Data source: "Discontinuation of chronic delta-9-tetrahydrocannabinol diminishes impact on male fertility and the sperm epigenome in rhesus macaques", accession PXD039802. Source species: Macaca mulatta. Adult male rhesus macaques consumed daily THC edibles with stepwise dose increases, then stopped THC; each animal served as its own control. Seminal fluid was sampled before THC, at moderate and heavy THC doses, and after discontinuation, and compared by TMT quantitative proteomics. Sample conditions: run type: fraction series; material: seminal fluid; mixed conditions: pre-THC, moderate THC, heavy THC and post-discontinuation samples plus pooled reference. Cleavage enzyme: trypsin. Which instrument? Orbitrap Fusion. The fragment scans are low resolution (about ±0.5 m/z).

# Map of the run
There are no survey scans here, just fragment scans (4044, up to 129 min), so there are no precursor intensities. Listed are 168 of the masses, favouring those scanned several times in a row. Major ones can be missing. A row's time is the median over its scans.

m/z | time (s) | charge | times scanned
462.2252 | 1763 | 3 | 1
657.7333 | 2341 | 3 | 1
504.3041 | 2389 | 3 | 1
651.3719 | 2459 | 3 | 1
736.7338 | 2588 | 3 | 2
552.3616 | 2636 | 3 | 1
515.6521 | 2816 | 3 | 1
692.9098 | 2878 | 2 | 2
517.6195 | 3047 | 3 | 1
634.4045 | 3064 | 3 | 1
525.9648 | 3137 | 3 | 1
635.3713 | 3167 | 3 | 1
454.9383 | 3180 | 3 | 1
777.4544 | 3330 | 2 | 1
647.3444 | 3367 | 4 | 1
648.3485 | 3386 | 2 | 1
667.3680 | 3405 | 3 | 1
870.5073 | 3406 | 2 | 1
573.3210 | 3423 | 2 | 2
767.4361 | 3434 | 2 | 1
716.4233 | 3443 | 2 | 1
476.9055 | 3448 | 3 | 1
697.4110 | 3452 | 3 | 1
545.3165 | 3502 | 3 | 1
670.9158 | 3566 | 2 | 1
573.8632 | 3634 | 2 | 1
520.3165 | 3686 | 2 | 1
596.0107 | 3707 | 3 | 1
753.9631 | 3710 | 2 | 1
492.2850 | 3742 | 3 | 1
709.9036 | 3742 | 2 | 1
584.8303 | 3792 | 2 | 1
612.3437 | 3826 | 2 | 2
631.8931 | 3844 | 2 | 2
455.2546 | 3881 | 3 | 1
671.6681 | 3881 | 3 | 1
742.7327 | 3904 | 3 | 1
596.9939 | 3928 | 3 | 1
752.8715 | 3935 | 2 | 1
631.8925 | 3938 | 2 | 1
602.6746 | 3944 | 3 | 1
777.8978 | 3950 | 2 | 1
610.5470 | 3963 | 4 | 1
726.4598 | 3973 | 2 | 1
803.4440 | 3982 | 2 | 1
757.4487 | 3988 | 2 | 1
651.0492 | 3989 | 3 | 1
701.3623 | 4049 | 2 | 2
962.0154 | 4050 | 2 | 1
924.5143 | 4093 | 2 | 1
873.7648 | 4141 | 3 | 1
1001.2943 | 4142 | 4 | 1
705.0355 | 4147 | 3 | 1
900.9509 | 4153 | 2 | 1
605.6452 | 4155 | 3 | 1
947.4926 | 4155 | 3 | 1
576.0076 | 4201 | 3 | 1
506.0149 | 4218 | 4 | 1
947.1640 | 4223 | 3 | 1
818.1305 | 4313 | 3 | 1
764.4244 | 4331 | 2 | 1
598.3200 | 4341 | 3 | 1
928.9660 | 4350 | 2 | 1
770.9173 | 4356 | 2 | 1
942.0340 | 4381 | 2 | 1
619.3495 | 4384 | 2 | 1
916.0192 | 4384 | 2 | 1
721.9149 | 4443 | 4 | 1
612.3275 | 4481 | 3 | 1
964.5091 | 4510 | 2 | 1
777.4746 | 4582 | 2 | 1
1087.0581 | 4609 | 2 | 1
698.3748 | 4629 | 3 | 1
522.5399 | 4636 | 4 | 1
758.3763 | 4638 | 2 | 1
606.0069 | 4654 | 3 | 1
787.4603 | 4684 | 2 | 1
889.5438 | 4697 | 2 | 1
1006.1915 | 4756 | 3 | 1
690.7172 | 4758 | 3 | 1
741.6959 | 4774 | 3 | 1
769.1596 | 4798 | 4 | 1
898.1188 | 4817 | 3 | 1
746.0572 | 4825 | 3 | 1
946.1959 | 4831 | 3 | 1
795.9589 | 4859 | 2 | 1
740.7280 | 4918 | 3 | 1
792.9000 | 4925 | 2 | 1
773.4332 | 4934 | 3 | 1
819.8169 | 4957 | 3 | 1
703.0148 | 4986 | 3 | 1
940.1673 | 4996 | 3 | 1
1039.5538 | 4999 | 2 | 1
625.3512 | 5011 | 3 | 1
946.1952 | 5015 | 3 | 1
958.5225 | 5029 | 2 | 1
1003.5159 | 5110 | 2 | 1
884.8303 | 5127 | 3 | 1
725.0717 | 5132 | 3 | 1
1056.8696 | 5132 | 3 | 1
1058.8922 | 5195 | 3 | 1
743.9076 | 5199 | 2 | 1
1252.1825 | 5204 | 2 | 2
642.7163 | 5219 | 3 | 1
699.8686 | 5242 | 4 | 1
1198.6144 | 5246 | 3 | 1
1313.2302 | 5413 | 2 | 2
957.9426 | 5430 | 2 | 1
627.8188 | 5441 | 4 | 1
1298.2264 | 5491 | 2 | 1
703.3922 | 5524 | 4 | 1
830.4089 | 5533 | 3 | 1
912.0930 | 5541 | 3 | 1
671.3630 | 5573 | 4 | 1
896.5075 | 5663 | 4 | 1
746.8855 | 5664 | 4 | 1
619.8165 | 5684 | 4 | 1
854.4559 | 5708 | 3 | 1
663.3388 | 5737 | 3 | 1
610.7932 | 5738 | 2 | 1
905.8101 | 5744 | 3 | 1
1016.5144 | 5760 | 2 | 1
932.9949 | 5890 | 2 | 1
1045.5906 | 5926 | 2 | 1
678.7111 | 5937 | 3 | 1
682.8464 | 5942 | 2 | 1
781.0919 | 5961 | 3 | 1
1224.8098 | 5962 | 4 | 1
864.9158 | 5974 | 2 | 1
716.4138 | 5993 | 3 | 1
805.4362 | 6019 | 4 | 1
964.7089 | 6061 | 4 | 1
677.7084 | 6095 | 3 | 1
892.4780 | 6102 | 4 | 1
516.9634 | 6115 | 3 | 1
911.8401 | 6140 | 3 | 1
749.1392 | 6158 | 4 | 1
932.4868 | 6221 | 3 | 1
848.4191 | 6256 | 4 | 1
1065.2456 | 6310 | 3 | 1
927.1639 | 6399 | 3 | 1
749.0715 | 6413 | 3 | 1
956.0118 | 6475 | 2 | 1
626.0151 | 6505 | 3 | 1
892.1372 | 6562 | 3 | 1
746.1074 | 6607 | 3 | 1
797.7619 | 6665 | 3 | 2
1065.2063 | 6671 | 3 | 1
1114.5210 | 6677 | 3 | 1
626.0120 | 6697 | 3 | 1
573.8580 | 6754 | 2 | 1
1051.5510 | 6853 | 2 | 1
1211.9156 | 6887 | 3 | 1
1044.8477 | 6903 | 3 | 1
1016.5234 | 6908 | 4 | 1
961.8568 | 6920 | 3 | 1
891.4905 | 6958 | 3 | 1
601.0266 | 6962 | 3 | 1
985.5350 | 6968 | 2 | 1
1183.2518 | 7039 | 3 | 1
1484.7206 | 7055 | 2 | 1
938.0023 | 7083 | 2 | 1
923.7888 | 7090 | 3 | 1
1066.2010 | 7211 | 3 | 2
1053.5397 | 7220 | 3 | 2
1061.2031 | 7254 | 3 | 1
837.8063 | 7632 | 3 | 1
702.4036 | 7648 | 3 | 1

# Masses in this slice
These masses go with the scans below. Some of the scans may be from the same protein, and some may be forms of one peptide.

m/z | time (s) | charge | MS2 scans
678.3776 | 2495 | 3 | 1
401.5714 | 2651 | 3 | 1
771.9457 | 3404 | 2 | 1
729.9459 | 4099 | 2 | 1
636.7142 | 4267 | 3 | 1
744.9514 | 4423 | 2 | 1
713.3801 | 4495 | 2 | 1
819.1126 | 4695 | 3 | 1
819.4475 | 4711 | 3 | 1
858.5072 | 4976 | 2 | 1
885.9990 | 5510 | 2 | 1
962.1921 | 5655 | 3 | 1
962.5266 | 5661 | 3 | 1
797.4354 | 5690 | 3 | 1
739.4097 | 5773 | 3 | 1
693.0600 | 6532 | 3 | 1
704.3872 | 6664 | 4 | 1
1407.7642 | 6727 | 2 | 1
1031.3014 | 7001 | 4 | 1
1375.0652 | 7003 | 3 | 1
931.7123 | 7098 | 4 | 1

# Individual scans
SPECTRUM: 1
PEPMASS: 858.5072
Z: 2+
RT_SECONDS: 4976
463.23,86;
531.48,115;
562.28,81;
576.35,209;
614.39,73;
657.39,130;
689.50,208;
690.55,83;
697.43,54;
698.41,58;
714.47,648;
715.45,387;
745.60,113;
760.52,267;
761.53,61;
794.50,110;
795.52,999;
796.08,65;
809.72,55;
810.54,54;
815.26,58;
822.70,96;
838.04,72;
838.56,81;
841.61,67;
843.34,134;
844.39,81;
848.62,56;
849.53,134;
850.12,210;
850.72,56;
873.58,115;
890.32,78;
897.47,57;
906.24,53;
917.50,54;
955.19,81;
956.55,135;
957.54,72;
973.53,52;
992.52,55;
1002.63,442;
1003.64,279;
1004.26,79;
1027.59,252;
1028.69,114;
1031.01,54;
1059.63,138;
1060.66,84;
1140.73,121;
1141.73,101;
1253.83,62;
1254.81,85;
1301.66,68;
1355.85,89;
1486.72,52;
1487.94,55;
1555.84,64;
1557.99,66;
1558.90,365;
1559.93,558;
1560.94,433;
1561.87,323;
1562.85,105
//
Match: (+304.21)-GTLLALEGPGLSQR, 0.99
From: Thrombospondin-2 (THBS2, A0A5F8A6G6)
Interpreted peaks:
- 463.23: b2
- 576.35: b3
- 657.39: y6
- 689.50: b4
- 690.55: b4 iso1
- 697.43: y7-17
- 714.47: y7
- 715.45: y7 iso1
- 760.52: b5
- 761.53: b5 iso1
- 843.34: y8
- 844.39: y8 iso1
- 849.53: prec-18^2
- 873.58: b6
- 956.55: y9
- 957.54: y9 iso1
- 1002.63: b7
- 1003.64: b7 iso1
- 1027.59: y10
- 1028.69: y10 iso1
- 1059.63: b8
- 1060.66: b8 iso1
- 1140.73: y11
- 1141.73: y11 iso1
- 1253.83: y12

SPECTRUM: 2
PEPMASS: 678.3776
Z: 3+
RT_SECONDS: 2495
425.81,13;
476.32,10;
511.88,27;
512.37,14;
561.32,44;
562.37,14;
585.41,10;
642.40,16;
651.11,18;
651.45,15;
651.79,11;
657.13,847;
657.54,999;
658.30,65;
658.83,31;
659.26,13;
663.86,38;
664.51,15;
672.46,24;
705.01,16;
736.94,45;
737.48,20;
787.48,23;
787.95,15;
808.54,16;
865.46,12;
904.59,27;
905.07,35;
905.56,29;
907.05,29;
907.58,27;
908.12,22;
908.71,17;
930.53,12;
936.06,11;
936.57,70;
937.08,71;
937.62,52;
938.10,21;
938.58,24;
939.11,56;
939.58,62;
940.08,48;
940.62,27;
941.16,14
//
Match: (+304.21)-LK(+304.21)TAM(+15.99)SSETPTSR, 0.90
From: Lactoperoxidase (LPO, F7BAC5)
Interpreted peaks:
- 561.32: y5
- 562.37: y5 iso1
- 736.94: b8^2
- 787.48: b9^2

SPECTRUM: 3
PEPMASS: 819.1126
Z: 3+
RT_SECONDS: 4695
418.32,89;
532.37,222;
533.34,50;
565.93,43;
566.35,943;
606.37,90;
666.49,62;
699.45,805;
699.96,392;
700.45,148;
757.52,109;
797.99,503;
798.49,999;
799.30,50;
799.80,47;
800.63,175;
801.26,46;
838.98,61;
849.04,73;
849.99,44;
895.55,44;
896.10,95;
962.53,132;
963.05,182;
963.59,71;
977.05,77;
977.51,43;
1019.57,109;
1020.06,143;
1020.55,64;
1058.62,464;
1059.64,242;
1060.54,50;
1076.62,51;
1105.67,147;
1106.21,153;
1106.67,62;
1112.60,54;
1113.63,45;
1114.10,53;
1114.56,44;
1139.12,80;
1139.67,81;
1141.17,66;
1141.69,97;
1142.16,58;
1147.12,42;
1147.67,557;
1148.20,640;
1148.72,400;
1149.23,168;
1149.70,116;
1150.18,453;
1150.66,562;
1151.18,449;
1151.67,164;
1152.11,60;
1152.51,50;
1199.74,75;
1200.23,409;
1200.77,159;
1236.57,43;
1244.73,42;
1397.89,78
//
Match: (+304.21)-LNPQWDGEK(+304.21)LYQEAR, 0.99
From: Lactoperoxidase (LPO, F7BAC5)
Interpreted peaks:
- 418.32: b1
- 532.37: b2
- 533.34: b2 iso1
- 606.37: y7^2
- 666.49: y5
- 699.45: y9^2
- 757.52: b4
- 838.98: b9^2
- 895.55: b10^2
- 962.53: y13^2
- 977.05: b11^2
- 1019.57: y14^2
- 1058.62: b6
- 1059.64: b6 iso1
- 1105.67: b13^2
- 1141.17: b14^2
- 1244.73: b8
- 1397.89: y9

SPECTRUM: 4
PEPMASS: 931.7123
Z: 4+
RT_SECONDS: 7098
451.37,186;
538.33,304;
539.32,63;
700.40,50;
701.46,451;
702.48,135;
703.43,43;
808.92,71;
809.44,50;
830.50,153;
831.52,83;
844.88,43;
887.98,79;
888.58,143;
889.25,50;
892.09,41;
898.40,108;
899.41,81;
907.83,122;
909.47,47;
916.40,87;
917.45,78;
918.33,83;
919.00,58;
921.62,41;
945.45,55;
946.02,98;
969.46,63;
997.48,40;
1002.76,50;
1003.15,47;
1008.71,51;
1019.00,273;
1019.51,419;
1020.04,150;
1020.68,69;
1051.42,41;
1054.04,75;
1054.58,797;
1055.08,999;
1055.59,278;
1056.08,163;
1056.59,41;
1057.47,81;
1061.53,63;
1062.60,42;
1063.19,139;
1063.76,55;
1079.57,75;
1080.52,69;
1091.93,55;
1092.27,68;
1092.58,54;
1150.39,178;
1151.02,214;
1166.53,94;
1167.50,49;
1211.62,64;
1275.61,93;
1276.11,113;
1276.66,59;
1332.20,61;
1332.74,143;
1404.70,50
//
Match: (+304.21)-FMQWGQIVDHDLDFAPDTELGSSEYSK(+304.21), 0.99
From: Lactoperoxidase (LPO, F7BAC5)
Interpreted peaks:
- 451.37: y1
- 538.33: y2
- 539.32: y2 iso1
- 701.46: y3
- 702.48: y3 iso1
- 808.92: y12^2
- 830.50: y4
- 887.98: b12^2
- 918.33: y14^2 or y22-18^3
- 945.45: b13^2
- 1019.00: b14^2
- 1054.58: b15^2
- 1061.53: y7
- 1062.60: y7 iso1
- 1275.61: b19^2
- 1332.20: b20^2
- 1404.70: y10

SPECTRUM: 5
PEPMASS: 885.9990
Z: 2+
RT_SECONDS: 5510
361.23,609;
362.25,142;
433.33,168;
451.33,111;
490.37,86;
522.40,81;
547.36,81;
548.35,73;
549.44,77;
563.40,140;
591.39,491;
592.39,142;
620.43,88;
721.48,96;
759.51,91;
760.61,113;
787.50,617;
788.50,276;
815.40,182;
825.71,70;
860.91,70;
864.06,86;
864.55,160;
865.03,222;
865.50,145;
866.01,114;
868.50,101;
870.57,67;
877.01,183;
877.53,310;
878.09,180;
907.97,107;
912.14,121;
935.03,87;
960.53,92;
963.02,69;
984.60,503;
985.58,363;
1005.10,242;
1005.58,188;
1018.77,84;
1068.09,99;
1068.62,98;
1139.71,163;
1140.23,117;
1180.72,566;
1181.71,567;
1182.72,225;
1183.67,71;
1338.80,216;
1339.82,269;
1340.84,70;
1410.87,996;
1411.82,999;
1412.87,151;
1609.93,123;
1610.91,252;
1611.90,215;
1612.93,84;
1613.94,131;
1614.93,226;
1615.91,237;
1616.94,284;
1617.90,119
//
Match: (+304.21)-QGTPVPANILDWR, 0.98
From: Pentraxin family member (APCS, F7H1V9)
Interpreted peaks:
- 361.23: y2
- 362.25: y2 iso1
- 433.33: b1
- 490.37: b2
- 563.40: a3
- 591.39: b3
- 592.39: b3 iso1
- 759.51: a5
- 787.50: b5
- 788.50: b5 iso1
- 870.57: y7-17
- 877.01: prec-18^2
- 984.60: y8
- 985.58: y8 iso1
- 1180.72: y10
- 1338.80: y12
- 1410.87: b11
- 1411.82: b11 iso1

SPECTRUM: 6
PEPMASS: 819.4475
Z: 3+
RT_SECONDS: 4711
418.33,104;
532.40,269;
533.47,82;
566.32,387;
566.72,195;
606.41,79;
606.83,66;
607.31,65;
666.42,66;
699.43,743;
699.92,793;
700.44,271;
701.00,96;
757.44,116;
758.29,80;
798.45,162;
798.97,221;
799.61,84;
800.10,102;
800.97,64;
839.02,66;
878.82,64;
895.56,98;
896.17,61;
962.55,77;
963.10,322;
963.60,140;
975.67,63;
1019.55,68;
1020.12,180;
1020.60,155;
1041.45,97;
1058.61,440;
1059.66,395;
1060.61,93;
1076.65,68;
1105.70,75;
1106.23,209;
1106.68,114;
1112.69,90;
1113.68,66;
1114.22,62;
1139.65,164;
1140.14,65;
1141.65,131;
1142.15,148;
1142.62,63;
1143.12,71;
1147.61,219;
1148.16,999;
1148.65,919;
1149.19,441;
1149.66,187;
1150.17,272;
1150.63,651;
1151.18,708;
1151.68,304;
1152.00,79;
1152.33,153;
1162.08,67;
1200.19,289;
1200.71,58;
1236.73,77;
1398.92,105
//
Match: (+304.21)-LNPQWDGEK(+304.21)LYQEAR at M+1, 0.65; or (+304.21)-LNPQWDGEK(+304.21)LYQ(+0.98)EAR, 0.20
A deamidated peptide is hard to tell from a heavier isotope of the unmodified one.
From: Lactoperoxidase (LPO, F7BAC5)
Interpreted peaks (best match):
- 418.33: b1
- 532.40: b2
- 533.47: b2 iso1
- 606.41: y7^2
- 666.42: y5
- 699.43: y9^2
- 757.44: b4
- 839.02: b9^2
- 895.56: b10^2
- 962.55: y13^2
- 1019.55: y14^2
- 1041.45: b12^2 or b6-17
- 1058.61: b6
- 1105.70: b13^2

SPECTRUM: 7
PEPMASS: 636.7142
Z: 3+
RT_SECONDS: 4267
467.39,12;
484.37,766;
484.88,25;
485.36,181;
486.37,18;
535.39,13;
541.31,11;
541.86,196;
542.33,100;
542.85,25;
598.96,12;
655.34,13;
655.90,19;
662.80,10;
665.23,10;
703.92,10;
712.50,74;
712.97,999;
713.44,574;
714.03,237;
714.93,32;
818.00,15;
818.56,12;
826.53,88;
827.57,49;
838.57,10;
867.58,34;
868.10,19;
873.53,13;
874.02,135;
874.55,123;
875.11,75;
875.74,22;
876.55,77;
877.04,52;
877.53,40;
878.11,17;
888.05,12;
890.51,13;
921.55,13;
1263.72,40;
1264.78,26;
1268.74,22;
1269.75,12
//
Match: (+304.21)-MVK(+304.21)DGGIDPLVR, 0.99
From: Lactoperoxidase (LPO, F7BAC5)
Interpreted peaks:
- 484.37: y4
- 541.86: b4^2
- 712.50: y6
- 712.97: b8^2
- 826.53: y8
- 827.57: y8 iso1
- 867.58: b11^2

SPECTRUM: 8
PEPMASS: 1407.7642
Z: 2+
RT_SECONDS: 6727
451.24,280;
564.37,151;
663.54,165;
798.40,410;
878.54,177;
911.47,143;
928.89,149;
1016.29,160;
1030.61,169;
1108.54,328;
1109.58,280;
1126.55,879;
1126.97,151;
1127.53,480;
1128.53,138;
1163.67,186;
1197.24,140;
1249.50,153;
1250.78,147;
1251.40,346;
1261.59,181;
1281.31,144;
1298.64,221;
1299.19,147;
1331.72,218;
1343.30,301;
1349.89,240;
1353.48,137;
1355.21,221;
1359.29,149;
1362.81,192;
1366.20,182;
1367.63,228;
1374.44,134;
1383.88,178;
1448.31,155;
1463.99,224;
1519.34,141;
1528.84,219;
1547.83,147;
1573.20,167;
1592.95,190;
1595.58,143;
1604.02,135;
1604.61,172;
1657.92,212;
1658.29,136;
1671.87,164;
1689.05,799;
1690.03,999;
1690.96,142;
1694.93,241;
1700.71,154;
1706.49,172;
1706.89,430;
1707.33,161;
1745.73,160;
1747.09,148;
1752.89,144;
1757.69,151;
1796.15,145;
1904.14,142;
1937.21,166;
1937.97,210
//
Match: (+304.21)-AFC(+57.02)DLSQPQTLEELNTVLK(+304.21), 0.99
From: Lactoperoxidase (LPO, F7BAC5)
Interpreted peaks:
- 451.24: y1
- 564.37: y2
- 663.54: y3
- 798.40: b4
- 878.54: y5
- 911.47: b5
- 1108.54: b7-18
- 1126.55: b7
- 1249.50: y8
- 1362.81: y9
- 1463.99: y10
- 1547.83: b11-18
- 1671.87: y12-17
- 1689.05: y12
- 1690.03: y12 iso1
- 1694.93: b12
- 1904.14: y14

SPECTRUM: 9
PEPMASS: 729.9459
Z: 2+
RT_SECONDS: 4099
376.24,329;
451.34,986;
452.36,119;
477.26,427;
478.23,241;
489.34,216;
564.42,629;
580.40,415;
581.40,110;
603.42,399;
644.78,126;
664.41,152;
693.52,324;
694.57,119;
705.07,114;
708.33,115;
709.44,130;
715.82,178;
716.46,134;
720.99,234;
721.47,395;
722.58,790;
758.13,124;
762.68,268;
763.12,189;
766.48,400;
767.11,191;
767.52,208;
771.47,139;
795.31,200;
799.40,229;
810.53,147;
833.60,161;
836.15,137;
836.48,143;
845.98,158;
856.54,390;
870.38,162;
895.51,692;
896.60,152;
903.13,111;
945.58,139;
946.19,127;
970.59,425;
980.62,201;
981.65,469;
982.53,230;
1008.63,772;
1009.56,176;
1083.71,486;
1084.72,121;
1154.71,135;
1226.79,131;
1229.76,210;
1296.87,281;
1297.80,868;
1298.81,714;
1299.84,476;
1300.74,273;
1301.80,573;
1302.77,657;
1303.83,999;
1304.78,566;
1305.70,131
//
Match: (+304.21)-ALNYEIK(+304.21), 0.99
From: Pentraxin family member (APCS, F7H1V9)
Interpreted peaks:
- 376.24: b1
- 451.34: y1
- 452.36: y1 iso1
- 489.34: b2
- 564.42: y2
- 603.42: b3
- 693.52: y3
- 694.57: y3 iso1
- 720.99: prec-18^2
- 766.48: b4
- 856.54: y4
- 895.51: b5
- 896.60: b5 iso1
- 970.59: y5
- 980.62: a6
- 1008.63: b6
- 1009.56: b6 iso1
- 1083.71: y6
- 1084.72: y6 iso1

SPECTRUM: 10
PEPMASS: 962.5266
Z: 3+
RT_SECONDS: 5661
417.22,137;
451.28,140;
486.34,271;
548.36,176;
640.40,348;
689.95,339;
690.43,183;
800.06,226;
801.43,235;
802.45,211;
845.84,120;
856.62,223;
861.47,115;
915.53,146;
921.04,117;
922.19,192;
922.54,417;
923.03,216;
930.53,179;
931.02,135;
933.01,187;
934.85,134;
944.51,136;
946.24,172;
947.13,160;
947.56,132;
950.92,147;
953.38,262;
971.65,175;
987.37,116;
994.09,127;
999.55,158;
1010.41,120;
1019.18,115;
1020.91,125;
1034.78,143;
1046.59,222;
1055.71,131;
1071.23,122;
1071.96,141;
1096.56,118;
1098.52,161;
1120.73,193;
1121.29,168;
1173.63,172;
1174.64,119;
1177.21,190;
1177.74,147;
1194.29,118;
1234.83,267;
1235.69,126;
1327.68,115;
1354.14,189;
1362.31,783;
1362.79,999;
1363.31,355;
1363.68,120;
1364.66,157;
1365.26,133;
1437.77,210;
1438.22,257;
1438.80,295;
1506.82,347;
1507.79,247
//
Match: (+304.21)-EVSNK(+304.21)IVGYLNEEGVLDQNR at M+1, 0.55; or (+304.21)-EVSNK(+304.21)IVGYLN(+0.98)EEGVLDQNR, 0.25
A deamidated peptide is hard to tell from a heavier isotope of the unmodified one.
From: Lactoperoxidase (LPO, F7BAC5), if the peptide is right
Interpreted peaks (best match):
- 417.22: y3
- 640.40: b6^2
- 689.95: b7^2
- 800.06: b9^2
- 801.43: y7
- 856.62: b10^2
- 930.53: y8
- 1071.23: b14^2
- 1120.73: b15^2
- 1173.63: y10
- 1174.64: y10 iso1
- 1234.83: b17^2
- 1506.82: y13
- 1507.79: y13 iso1

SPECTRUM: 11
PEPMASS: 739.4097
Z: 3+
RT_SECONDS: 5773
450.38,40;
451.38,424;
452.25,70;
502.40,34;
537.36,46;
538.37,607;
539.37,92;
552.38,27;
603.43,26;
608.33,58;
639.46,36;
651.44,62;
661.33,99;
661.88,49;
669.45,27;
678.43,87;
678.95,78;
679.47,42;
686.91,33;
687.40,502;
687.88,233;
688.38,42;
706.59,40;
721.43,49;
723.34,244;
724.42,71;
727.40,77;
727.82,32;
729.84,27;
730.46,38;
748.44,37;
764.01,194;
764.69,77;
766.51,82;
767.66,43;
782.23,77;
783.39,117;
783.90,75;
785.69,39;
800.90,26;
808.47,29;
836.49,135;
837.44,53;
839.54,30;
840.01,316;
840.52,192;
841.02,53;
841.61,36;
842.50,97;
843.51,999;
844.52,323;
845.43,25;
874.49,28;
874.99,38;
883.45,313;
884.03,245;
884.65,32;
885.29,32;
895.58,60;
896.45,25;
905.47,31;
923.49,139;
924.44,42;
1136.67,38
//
Match: (+304.21)-FDYIPPVNAEDLSK(+304.21), 0.99
From: Thrombospondin-2 (THBS2, A0A5F8A6G6)
Interpreted peaks:
- 451.38: y1
- 538.37: y2
- 651.44: y3
- 661.33: b9^2
- 678.43: y10-18^2
- 687.40: y10^2
- 730.46: b3
- 748.44: y4-18
- 766.51: y4
- 767.66: y4 iso1
- 783.39: b11^2
- 840.01: b12^2
- 843.51: b4
- 844.52: b4 iso1
- 883.45: b13^2 or y13^2
- 895.58: y5
- 896.45: y5 iso1
- 1136.67: b7

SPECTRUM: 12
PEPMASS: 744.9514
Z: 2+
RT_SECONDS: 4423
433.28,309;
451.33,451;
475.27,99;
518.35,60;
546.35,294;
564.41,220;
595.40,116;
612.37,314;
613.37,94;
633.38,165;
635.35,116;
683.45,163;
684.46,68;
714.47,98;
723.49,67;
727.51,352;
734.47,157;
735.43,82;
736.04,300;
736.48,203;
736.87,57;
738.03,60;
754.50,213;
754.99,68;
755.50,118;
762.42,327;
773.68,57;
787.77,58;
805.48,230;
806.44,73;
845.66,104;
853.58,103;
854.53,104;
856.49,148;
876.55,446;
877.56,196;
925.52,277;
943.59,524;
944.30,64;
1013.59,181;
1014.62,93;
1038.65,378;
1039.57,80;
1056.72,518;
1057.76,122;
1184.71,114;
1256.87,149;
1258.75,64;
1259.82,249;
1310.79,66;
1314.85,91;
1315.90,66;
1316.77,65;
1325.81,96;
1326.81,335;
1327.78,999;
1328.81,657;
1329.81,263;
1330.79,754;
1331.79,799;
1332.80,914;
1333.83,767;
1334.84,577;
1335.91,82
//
Match: (+304.21)-QLSEYLK(+304.21), 0.99
From: Lactoperoxidase (LPO, F7BAC5)
Interpreted peaks:
- 433.28: b1
- 451.33: y1
- 518.35: a2
- 546.35: b2
- 564.41: y2
- 633.38: b3
- 727.51: y3
- 734.47: a4
- 736.04: prec-18^2
- 762.42: b4
- 856.49: y4
- 925.52: b5
- 943.59: y5
- 1038.65: b6
- 1056.72: y6
- 1057.76: y6 iso1

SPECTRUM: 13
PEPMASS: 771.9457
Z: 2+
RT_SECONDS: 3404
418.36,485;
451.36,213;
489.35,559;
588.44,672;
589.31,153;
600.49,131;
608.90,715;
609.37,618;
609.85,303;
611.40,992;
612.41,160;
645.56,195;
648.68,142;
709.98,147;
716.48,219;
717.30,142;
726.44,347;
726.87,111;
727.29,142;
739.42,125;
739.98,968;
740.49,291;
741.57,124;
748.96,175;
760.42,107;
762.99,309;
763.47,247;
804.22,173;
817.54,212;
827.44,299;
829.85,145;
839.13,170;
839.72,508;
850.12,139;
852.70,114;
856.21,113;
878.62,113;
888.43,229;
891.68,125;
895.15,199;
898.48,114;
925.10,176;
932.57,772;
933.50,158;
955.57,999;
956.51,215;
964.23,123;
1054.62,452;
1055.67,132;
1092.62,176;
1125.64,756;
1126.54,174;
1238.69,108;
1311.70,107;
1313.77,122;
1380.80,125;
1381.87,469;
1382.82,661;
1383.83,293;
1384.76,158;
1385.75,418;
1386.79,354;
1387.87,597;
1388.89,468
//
Match: (+304.21)-LAVGATDC(+57.02)K(+304.21), 0.99
From: Prominin 2 (PROM2, A0A5F8ALX6)
Interpreted peaks:
- 418.36: b1
- 451.36: y1
- 489.35: b2
- 588.44: b3
- 589.31: b3 iso1
- 611.40: y2
- 612.41: y2 iso1
- 645.56: b4
- 716.48: b5
- 726.44: y3
- 762.99: prec-18^2
- 817.54: b6
- 827.44: y4
- 898.48: y5
- 932.57: b7
- 933.50: b7 iso1
- 955.57: y6
- 956.51: y6 iso1
- 1054.62: y7
- 1055.67: y7 iso1
- 1092.62: b8
- 1125.64: y8
- 1126.54: y8 iso1

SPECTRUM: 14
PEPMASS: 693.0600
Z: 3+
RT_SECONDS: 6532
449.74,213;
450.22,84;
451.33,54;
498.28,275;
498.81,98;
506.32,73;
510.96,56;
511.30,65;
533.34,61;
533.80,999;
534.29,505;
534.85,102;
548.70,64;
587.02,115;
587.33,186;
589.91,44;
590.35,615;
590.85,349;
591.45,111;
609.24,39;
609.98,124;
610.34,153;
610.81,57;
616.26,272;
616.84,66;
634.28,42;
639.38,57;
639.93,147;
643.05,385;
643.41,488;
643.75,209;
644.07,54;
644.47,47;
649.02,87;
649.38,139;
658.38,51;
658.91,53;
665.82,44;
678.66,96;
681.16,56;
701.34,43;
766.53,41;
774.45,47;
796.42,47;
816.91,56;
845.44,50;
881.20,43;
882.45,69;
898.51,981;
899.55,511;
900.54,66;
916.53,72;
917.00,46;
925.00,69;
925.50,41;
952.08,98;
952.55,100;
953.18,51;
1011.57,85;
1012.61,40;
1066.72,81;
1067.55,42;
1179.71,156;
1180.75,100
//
Match: (+304.21)-VYDSLLALPQDLQAAR, 0.60
From: Claudin (CLDN3, F6RQF6), if the peptide is right
Interpreted peaks:
- 449.74: y8^2
- 506.32: y9^2
- 590.35: b8^2
- 816.91: b12^2
- 882.45: b5
- 898.51: y8
- 899.55: y8 iso1
- 916.53: b14^2
- 952.08: b15^2
- 1011.57: y9
- 1012.61: y9 iso1
- 1066.72: b7
- 1067.55: b7 iso1
- 1179.71: b8
- 1180.75: b8 iso1

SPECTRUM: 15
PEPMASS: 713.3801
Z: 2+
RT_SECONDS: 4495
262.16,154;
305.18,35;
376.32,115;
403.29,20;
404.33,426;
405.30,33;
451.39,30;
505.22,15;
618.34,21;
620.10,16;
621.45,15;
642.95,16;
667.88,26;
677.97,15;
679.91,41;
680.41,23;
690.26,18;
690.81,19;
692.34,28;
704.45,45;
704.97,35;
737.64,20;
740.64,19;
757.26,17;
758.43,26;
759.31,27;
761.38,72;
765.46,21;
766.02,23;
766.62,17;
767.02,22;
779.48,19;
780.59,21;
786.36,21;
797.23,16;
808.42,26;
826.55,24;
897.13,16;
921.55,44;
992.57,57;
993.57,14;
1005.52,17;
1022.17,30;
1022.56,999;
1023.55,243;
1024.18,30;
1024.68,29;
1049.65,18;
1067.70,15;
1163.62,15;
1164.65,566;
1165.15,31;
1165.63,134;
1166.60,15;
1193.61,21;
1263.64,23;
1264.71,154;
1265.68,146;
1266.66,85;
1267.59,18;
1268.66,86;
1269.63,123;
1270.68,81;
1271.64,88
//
Match: (+304.21)-VPC(+57.02)FLAGDSR, 0.99
From: Lactoperoxidase (LPO, F7BAC5)
Interpreted peaks:
- 262.16: y2
- 376.32: a1
- 404.33: b1
- 405.30: b1 iso1
- 618.34: y6
- 704.45: prec-18^2
- 765.46: y7
- 780.59: a4
- 808.42: b4
- 921.55: b5
- 992.57: b6
- 993.57: b6 iso1
- 1022.56: y9
- 1023.55: y9 iso1
- 1049.65: b7
- 1164.65: b8

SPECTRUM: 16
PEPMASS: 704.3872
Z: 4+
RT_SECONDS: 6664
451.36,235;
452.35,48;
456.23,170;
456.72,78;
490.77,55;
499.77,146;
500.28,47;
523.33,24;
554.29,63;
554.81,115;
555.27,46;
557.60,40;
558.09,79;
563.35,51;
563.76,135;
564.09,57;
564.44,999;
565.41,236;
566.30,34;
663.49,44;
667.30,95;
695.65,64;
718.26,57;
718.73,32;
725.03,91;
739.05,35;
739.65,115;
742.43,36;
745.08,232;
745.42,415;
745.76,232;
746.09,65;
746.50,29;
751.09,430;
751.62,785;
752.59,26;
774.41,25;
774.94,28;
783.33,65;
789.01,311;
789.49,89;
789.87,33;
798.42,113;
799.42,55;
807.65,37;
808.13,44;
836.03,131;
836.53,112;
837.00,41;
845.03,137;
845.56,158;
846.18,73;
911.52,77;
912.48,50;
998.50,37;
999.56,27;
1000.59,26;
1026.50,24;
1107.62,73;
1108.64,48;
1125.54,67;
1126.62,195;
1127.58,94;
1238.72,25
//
The same neutral mass as scan 8, in a different charge state. The peaks in common include that scan's b4, b5, b7, y1, y2 and y3.
Match: (+304.21)-AFC(+57.02)DLSQPQTLEELNTVLK(+304.21), 0.90
From: Lactoperoxidase (LPO, F7BAC5)
Interpreted peaks:
- 451.36: y1
- 452.35: y1 iso1
- 456.23: b5^2
- 499.77: b6^2
- 523.33: b2
- 564.44: y2
- 565.41: y2 iso1
- 663.49: y3
- 667.30: b9-18^2
- 798.42: b4
- 799.42: b4 iso1
- 836.03: y12-18^2
- 845.03: y12^2
- 911.52: b5
- 998.50: b6
- 999.56: b6 iso1
- 1126.62: b7
- 1127.58: b7 iso1

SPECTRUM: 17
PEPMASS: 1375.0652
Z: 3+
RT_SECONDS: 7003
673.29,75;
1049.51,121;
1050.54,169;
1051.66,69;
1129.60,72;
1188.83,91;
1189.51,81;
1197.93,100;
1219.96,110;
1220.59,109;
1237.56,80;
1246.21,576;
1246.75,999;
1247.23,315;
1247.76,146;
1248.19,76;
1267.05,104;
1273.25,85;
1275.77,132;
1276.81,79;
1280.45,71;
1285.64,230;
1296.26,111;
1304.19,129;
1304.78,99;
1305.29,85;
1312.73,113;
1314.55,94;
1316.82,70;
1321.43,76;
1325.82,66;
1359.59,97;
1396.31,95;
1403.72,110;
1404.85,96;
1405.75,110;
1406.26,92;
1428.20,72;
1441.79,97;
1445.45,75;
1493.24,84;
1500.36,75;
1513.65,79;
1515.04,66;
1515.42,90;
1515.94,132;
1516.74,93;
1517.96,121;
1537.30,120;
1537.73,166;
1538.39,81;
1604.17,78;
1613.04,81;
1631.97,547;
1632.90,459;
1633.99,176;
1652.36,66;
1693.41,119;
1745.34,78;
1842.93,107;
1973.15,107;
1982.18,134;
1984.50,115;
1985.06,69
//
Match: (+304.21)-DDVAQTDLLQIDPNFGSK(+304.21)EDFDSLLQSAK(+304.21) at M+1, 0.45; or (+304.21)-DDVAQTDLLQIDPN(+0.98)FGSK(+304.21)EDFDSLLQSAK(+304.21), 0.25
A deamidated peptide is hard to tell from a heavier isotope of the unmodified one.
From: Amino acid transporter heavy chain SLC3A2 (EGK_06090, G7NCR8), if the peptide is right
Interpreted peaks (best match):
- 1049.51: b7
- 1050.54: y7
- 1051.66: y7 iso1
- 1188.83: y16-18^2
- 1197.93: y16^2
- 1246.21: y17^2
- 1275.77: b9
- 1276.81: b9 iso1
- 1312.73: y9
- 1403.72: b10
- 1404.85: b10 iso1
- 1405.75: b20^2
- 1537.73: y22^2
- 1631.97: b12
- 1632.90: b12 iso1
- 1693.41: b25^2
- 1745.34: y26^2
- 1842.93: b14

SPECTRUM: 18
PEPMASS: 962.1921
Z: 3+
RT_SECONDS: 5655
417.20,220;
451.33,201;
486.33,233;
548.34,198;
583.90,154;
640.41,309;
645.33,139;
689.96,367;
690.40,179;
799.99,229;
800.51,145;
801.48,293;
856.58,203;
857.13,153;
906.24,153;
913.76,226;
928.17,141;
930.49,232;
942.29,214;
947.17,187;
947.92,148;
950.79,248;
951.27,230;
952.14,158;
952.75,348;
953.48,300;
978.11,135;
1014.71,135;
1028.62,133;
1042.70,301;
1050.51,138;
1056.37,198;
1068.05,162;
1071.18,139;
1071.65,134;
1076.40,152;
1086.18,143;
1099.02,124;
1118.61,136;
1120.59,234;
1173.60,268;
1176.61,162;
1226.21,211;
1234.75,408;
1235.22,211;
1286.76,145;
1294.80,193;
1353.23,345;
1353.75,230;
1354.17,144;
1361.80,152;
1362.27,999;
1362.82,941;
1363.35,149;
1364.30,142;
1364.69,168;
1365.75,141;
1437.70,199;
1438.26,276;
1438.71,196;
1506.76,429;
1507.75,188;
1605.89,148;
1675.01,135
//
Match: (+304.21)-EVSNK(+304.21)IVGYLNEEGVLDQNR, 0.99
From: Lactoperoxidase (LPO, F7BAC5)
Interpreted peaks:
- 417.20: y3
- 583.90: b5^2
- 640.41: b6^2
- 645.33: y5
- 689.96: b7^2
- 799.99: b9^2
- 801.48: y7
- 856.58: b10^2
- 913.76: b11^2
- 930.49: y8
- 978.11: b12^2
- 1042.70: b13^2
- 1071.18: b14^2
- 1076.40: y16^2
- 1120.59: b15^2
- 1173.60: y10
- 1176.61: y18^2
- 1234.75: b17^2
- 1286.76: y11
- 1506.76: y13
- 1507.75: y13 iso1
- 1605.89: y14

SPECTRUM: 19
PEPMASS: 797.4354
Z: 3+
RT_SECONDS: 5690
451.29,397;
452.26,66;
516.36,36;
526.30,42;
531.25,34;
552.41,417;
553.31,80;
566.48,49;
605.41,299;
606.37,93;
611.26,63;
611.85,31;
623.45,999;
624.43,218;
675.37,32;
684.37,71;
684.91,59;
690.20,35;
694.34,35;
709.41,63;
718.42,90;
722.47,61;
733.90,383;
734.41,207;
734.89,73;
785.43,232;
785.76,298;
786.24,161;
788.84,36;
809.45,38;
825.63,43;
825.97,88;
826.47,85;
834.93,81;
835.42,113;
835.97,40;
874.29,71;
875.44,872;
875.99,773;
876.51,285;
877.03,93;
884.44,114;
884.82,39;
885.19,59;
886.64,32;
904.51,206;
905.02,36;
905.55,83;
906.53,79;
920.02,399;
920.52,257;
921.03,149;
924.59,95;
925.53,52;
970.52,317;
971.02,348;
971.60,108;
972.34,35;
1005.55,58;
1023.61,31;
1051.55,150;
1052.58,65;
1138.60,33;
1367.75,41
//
Match: (+304.21)-GENLWFSTQVDSVATK(+304.21), 0.99
From: Amino acid transporter heavy chain SLC3A2 (EGK_06090, G7NCR8)
Interpreted peaks:
- 451.29: y1
- 452.26: y1 iso1
- 552.41: y2
- 553.31: y2 iso1
- 605.41: b3 or y3-18
- 623.45: y3
- 624.43: y3 iso1
- 675.37: b9-18^2
- 684.37: b9^2
- 718.42: b4
- 722.47: y4
- 733.90: b10^2
- 809.45: y5
- 825.97: b12-18^2
- 834.93: b12^2
- 875.44: b13-18^2
- 884.44: b13^2
- 904.51: b5
- 920.02: b14^2
- 924.59: y6
- 925.53: y6 iso1
- 970.52: b15^2
- 1023.61: y7
- 1051.55: b6
- 1052.58: b6 iso1
- 1138.60: b7
- 1367.75: b9

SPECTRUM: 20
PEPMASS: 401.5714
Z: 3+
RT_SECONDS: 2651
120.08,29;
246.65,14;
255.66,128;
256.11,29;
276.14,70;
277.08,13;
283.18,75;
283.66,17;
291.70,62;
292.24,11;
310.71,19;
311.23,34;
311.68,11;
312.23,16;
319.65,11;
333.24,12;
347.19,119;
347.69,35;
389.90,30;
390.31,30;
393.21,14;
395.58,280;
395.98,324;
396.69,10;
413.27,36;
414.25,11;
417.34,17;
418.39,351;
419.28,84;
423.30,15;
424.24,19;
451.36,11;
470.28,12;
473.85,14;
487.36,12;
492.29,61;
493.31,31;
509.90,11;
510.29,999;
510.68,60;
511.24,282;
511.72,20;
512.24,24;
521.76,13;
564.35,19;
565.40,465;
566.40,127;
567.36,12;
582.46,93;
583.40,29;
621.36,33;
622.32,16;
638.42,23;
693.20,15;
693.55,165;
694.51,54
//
Match: (+304.21)-LFQPTHR, 0.99
From: Lactoperoxidase (LPO, F7BAC5)
Interpreted peaks:
- 120.08: Imm-F
- 255.66: y4^2
- 347.19: b3^2
- 390.31: a1
- 413.27: y3
- 414.25: y3 iso1
- 418.39: b1
- 419.28: b1 iso1
- 492.29: y4-18
- 510.29: y4
- 565.40: b2
- 566.40: b2 iso1
- 621.36: y5-17
- 622.32: y5-17 iso1
- 638.42: y5
- 693.55: b3
- 694.51: b3 iso1

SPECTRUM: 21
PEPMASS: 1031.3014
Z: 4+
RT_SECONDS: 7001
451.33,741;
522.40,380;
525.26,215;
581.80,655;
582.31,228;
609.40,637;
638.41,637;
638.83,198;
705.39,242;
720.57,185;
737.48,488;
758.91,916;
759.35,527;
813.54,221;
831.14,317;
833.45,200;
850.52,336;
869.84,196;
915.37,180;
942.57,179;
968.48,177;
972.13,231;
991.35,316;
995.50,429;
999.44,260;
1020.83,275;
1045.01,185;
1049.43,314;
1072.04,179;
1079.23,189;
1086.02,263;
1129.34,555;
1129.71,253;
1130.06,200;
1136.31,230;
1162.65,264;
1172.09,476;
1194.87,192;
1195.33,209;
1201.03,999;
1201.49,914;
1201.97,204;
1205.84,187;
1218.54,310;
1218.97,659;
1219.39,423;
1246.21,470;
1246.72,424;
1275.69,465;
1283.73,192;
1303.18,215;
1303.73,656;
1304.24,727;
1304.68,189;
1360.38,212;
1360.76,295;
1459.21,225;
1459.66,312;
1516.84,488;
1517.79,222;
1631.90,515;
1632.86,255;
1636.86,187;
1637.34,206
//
Match: (+304.21)-DDVAQTDLLQIDPNFGSK(+304.21)EDFDSLLQSAK(+304.21), 0.99
From: Amino acid transporter heavy chain SLC3A2 (EGK_06090, G7NCR8)
Interpreted peaks:
- 451.33: y1
- 522.40: y2
- 609.40: y3
- 705.39: b4
- 737.48: y4
- 831.14: y17^3
- 833.45: b5
- 850.52: y5
- 869.84: y18^3
- 995.50: b15^2
- 1049.43: b7
- 1162.65: b8
- 1246.21: y17^2
- 1275.69: b9
- 1283.73: b18^2
- 1303.73: y18^2
- 1360.38: y19^2
- 1516.84: b11
- 1517.79: b11 iso1
- 1631.90: b12
- 1632.86: b12 iso1

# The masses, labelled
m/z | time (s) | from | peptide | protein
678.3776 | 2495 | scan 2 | (+304.21)-LK(+304.21)TAM(+15.99)SSETPTSR | LPO
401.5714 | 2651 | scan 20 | (+304.21)-LFQPTHR | LPO
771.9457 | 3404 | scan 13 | (+304.21)-LAVGATDC(+57.02)K(+304.21) | PROM2
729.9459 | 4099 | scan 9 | (+304.21)-ALNYEIK(+304.21) | APCS
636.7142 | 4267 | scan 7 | (+304.21)-MVK(+304.21)DGGIDPLVR | LPO
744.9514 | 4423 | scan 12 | (+304.21)-QLSEYLK(+304.21) | LPO
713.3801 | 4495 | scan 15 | (+304.21)-VPC(+57.02)FLAGDSR | LPO
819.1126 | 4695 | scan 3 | (+304.21)-LNPQWDGEK(+304.21)LYQEAR | LPO
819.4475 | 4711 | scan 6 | (+304.21)-LNPQWDGEK(+304.21)LYQEAR at M+1 (uncertain) | LPO
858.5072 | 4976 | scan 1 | (+304.21)-GTLLALEGPGLSQR | THBS2
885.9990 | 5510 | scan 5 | (+304.21)-QGTPVPANILDWR | APCS
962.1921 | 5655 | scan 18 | (+304.21)-EVSNK(+304.21)IVGYLNEEGVLDQNR | LPO
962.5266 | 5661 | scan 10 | (+304.21)-EVSNK(+304.21)IVGYLNEEGVLDQNR at M+1 (uncertain) | LPO, if the peptide is right
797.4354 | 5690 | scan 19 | (+304.21)-GENLWFSTQVDSVATK(+304.21) | Amino acid transporter heavy chain SLC3A2 (G7NCR8)
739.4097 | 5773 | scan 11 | (+304.21)-FDYIPPVNAEDLSK(+304.21) | THBS2
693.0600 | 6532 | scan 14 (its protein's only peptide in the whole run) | (+304.21)-VYDSLLALPQDLQAAR (uncertain) | CLDN3, if the peptide is right (rests on one peptide)
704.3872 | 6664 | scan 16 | (+304.21)-AFC(+57.02)DLSQPQTLEELNTVLK(+304.21) | LPO
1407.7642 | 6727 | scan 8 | (+304.21)-AFC(+57.02)DLSQPQTLEELNTVLK(+304.21) | LPO
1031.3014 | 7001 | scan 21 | (+304.21)-DDVAQTDLLQIDPNFGSK(+304.21)EDFDSLLQSAK(+304.21) | Amino acid transporter heavy chain SLC3A2 (G7NCR8)
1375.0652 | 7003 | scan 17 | (+304.21)-DDVAQTDLLQIDPNFGSK(+304.21)EDFDSLLQSAK(+304.21) at M+1 (only a guess) | Amino acid transporter heavy chain SLC3A2 (G7NCR8), if the peptide is right
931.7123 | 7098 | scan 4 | (+304.21)-FMQWGQIVDHDLDFAPDTELGSSEYSK(+304.21) | LPO

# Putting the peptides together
- Scans 1 and 11: 2 peptides of Thrombospondin-2 (THBS2, A0A5F8A6G6). These scans cover residues 60-73 and 98-111 of its 1172 residues.
- Scans 2, 3, 4, 6, 7, 8, 12, 15, 16, 18 and 20: 9 peptides of Lactoperoxidase (LPO, F7BAC5). These scans cover residues 56-75, 194-213, 217-243, 363-372, 400-414, 503-514, 538-544 and 571-589 of its 712 residues. Scan 10 may belong here too.
- Scans 5 and 9: 2 peptides of Pentraxin family member (APCS, F7H1V9). These scans cover residues 193-212 of its 223 residues.
- Scans 19 and 21: 2 peptides of Amino acid transporter heavy chain SLC3A2 (EGK_06090, G7NCR8). These scans cover residues 301-329 and 345-360 of its 661 residues. Scan 17 may belong here too.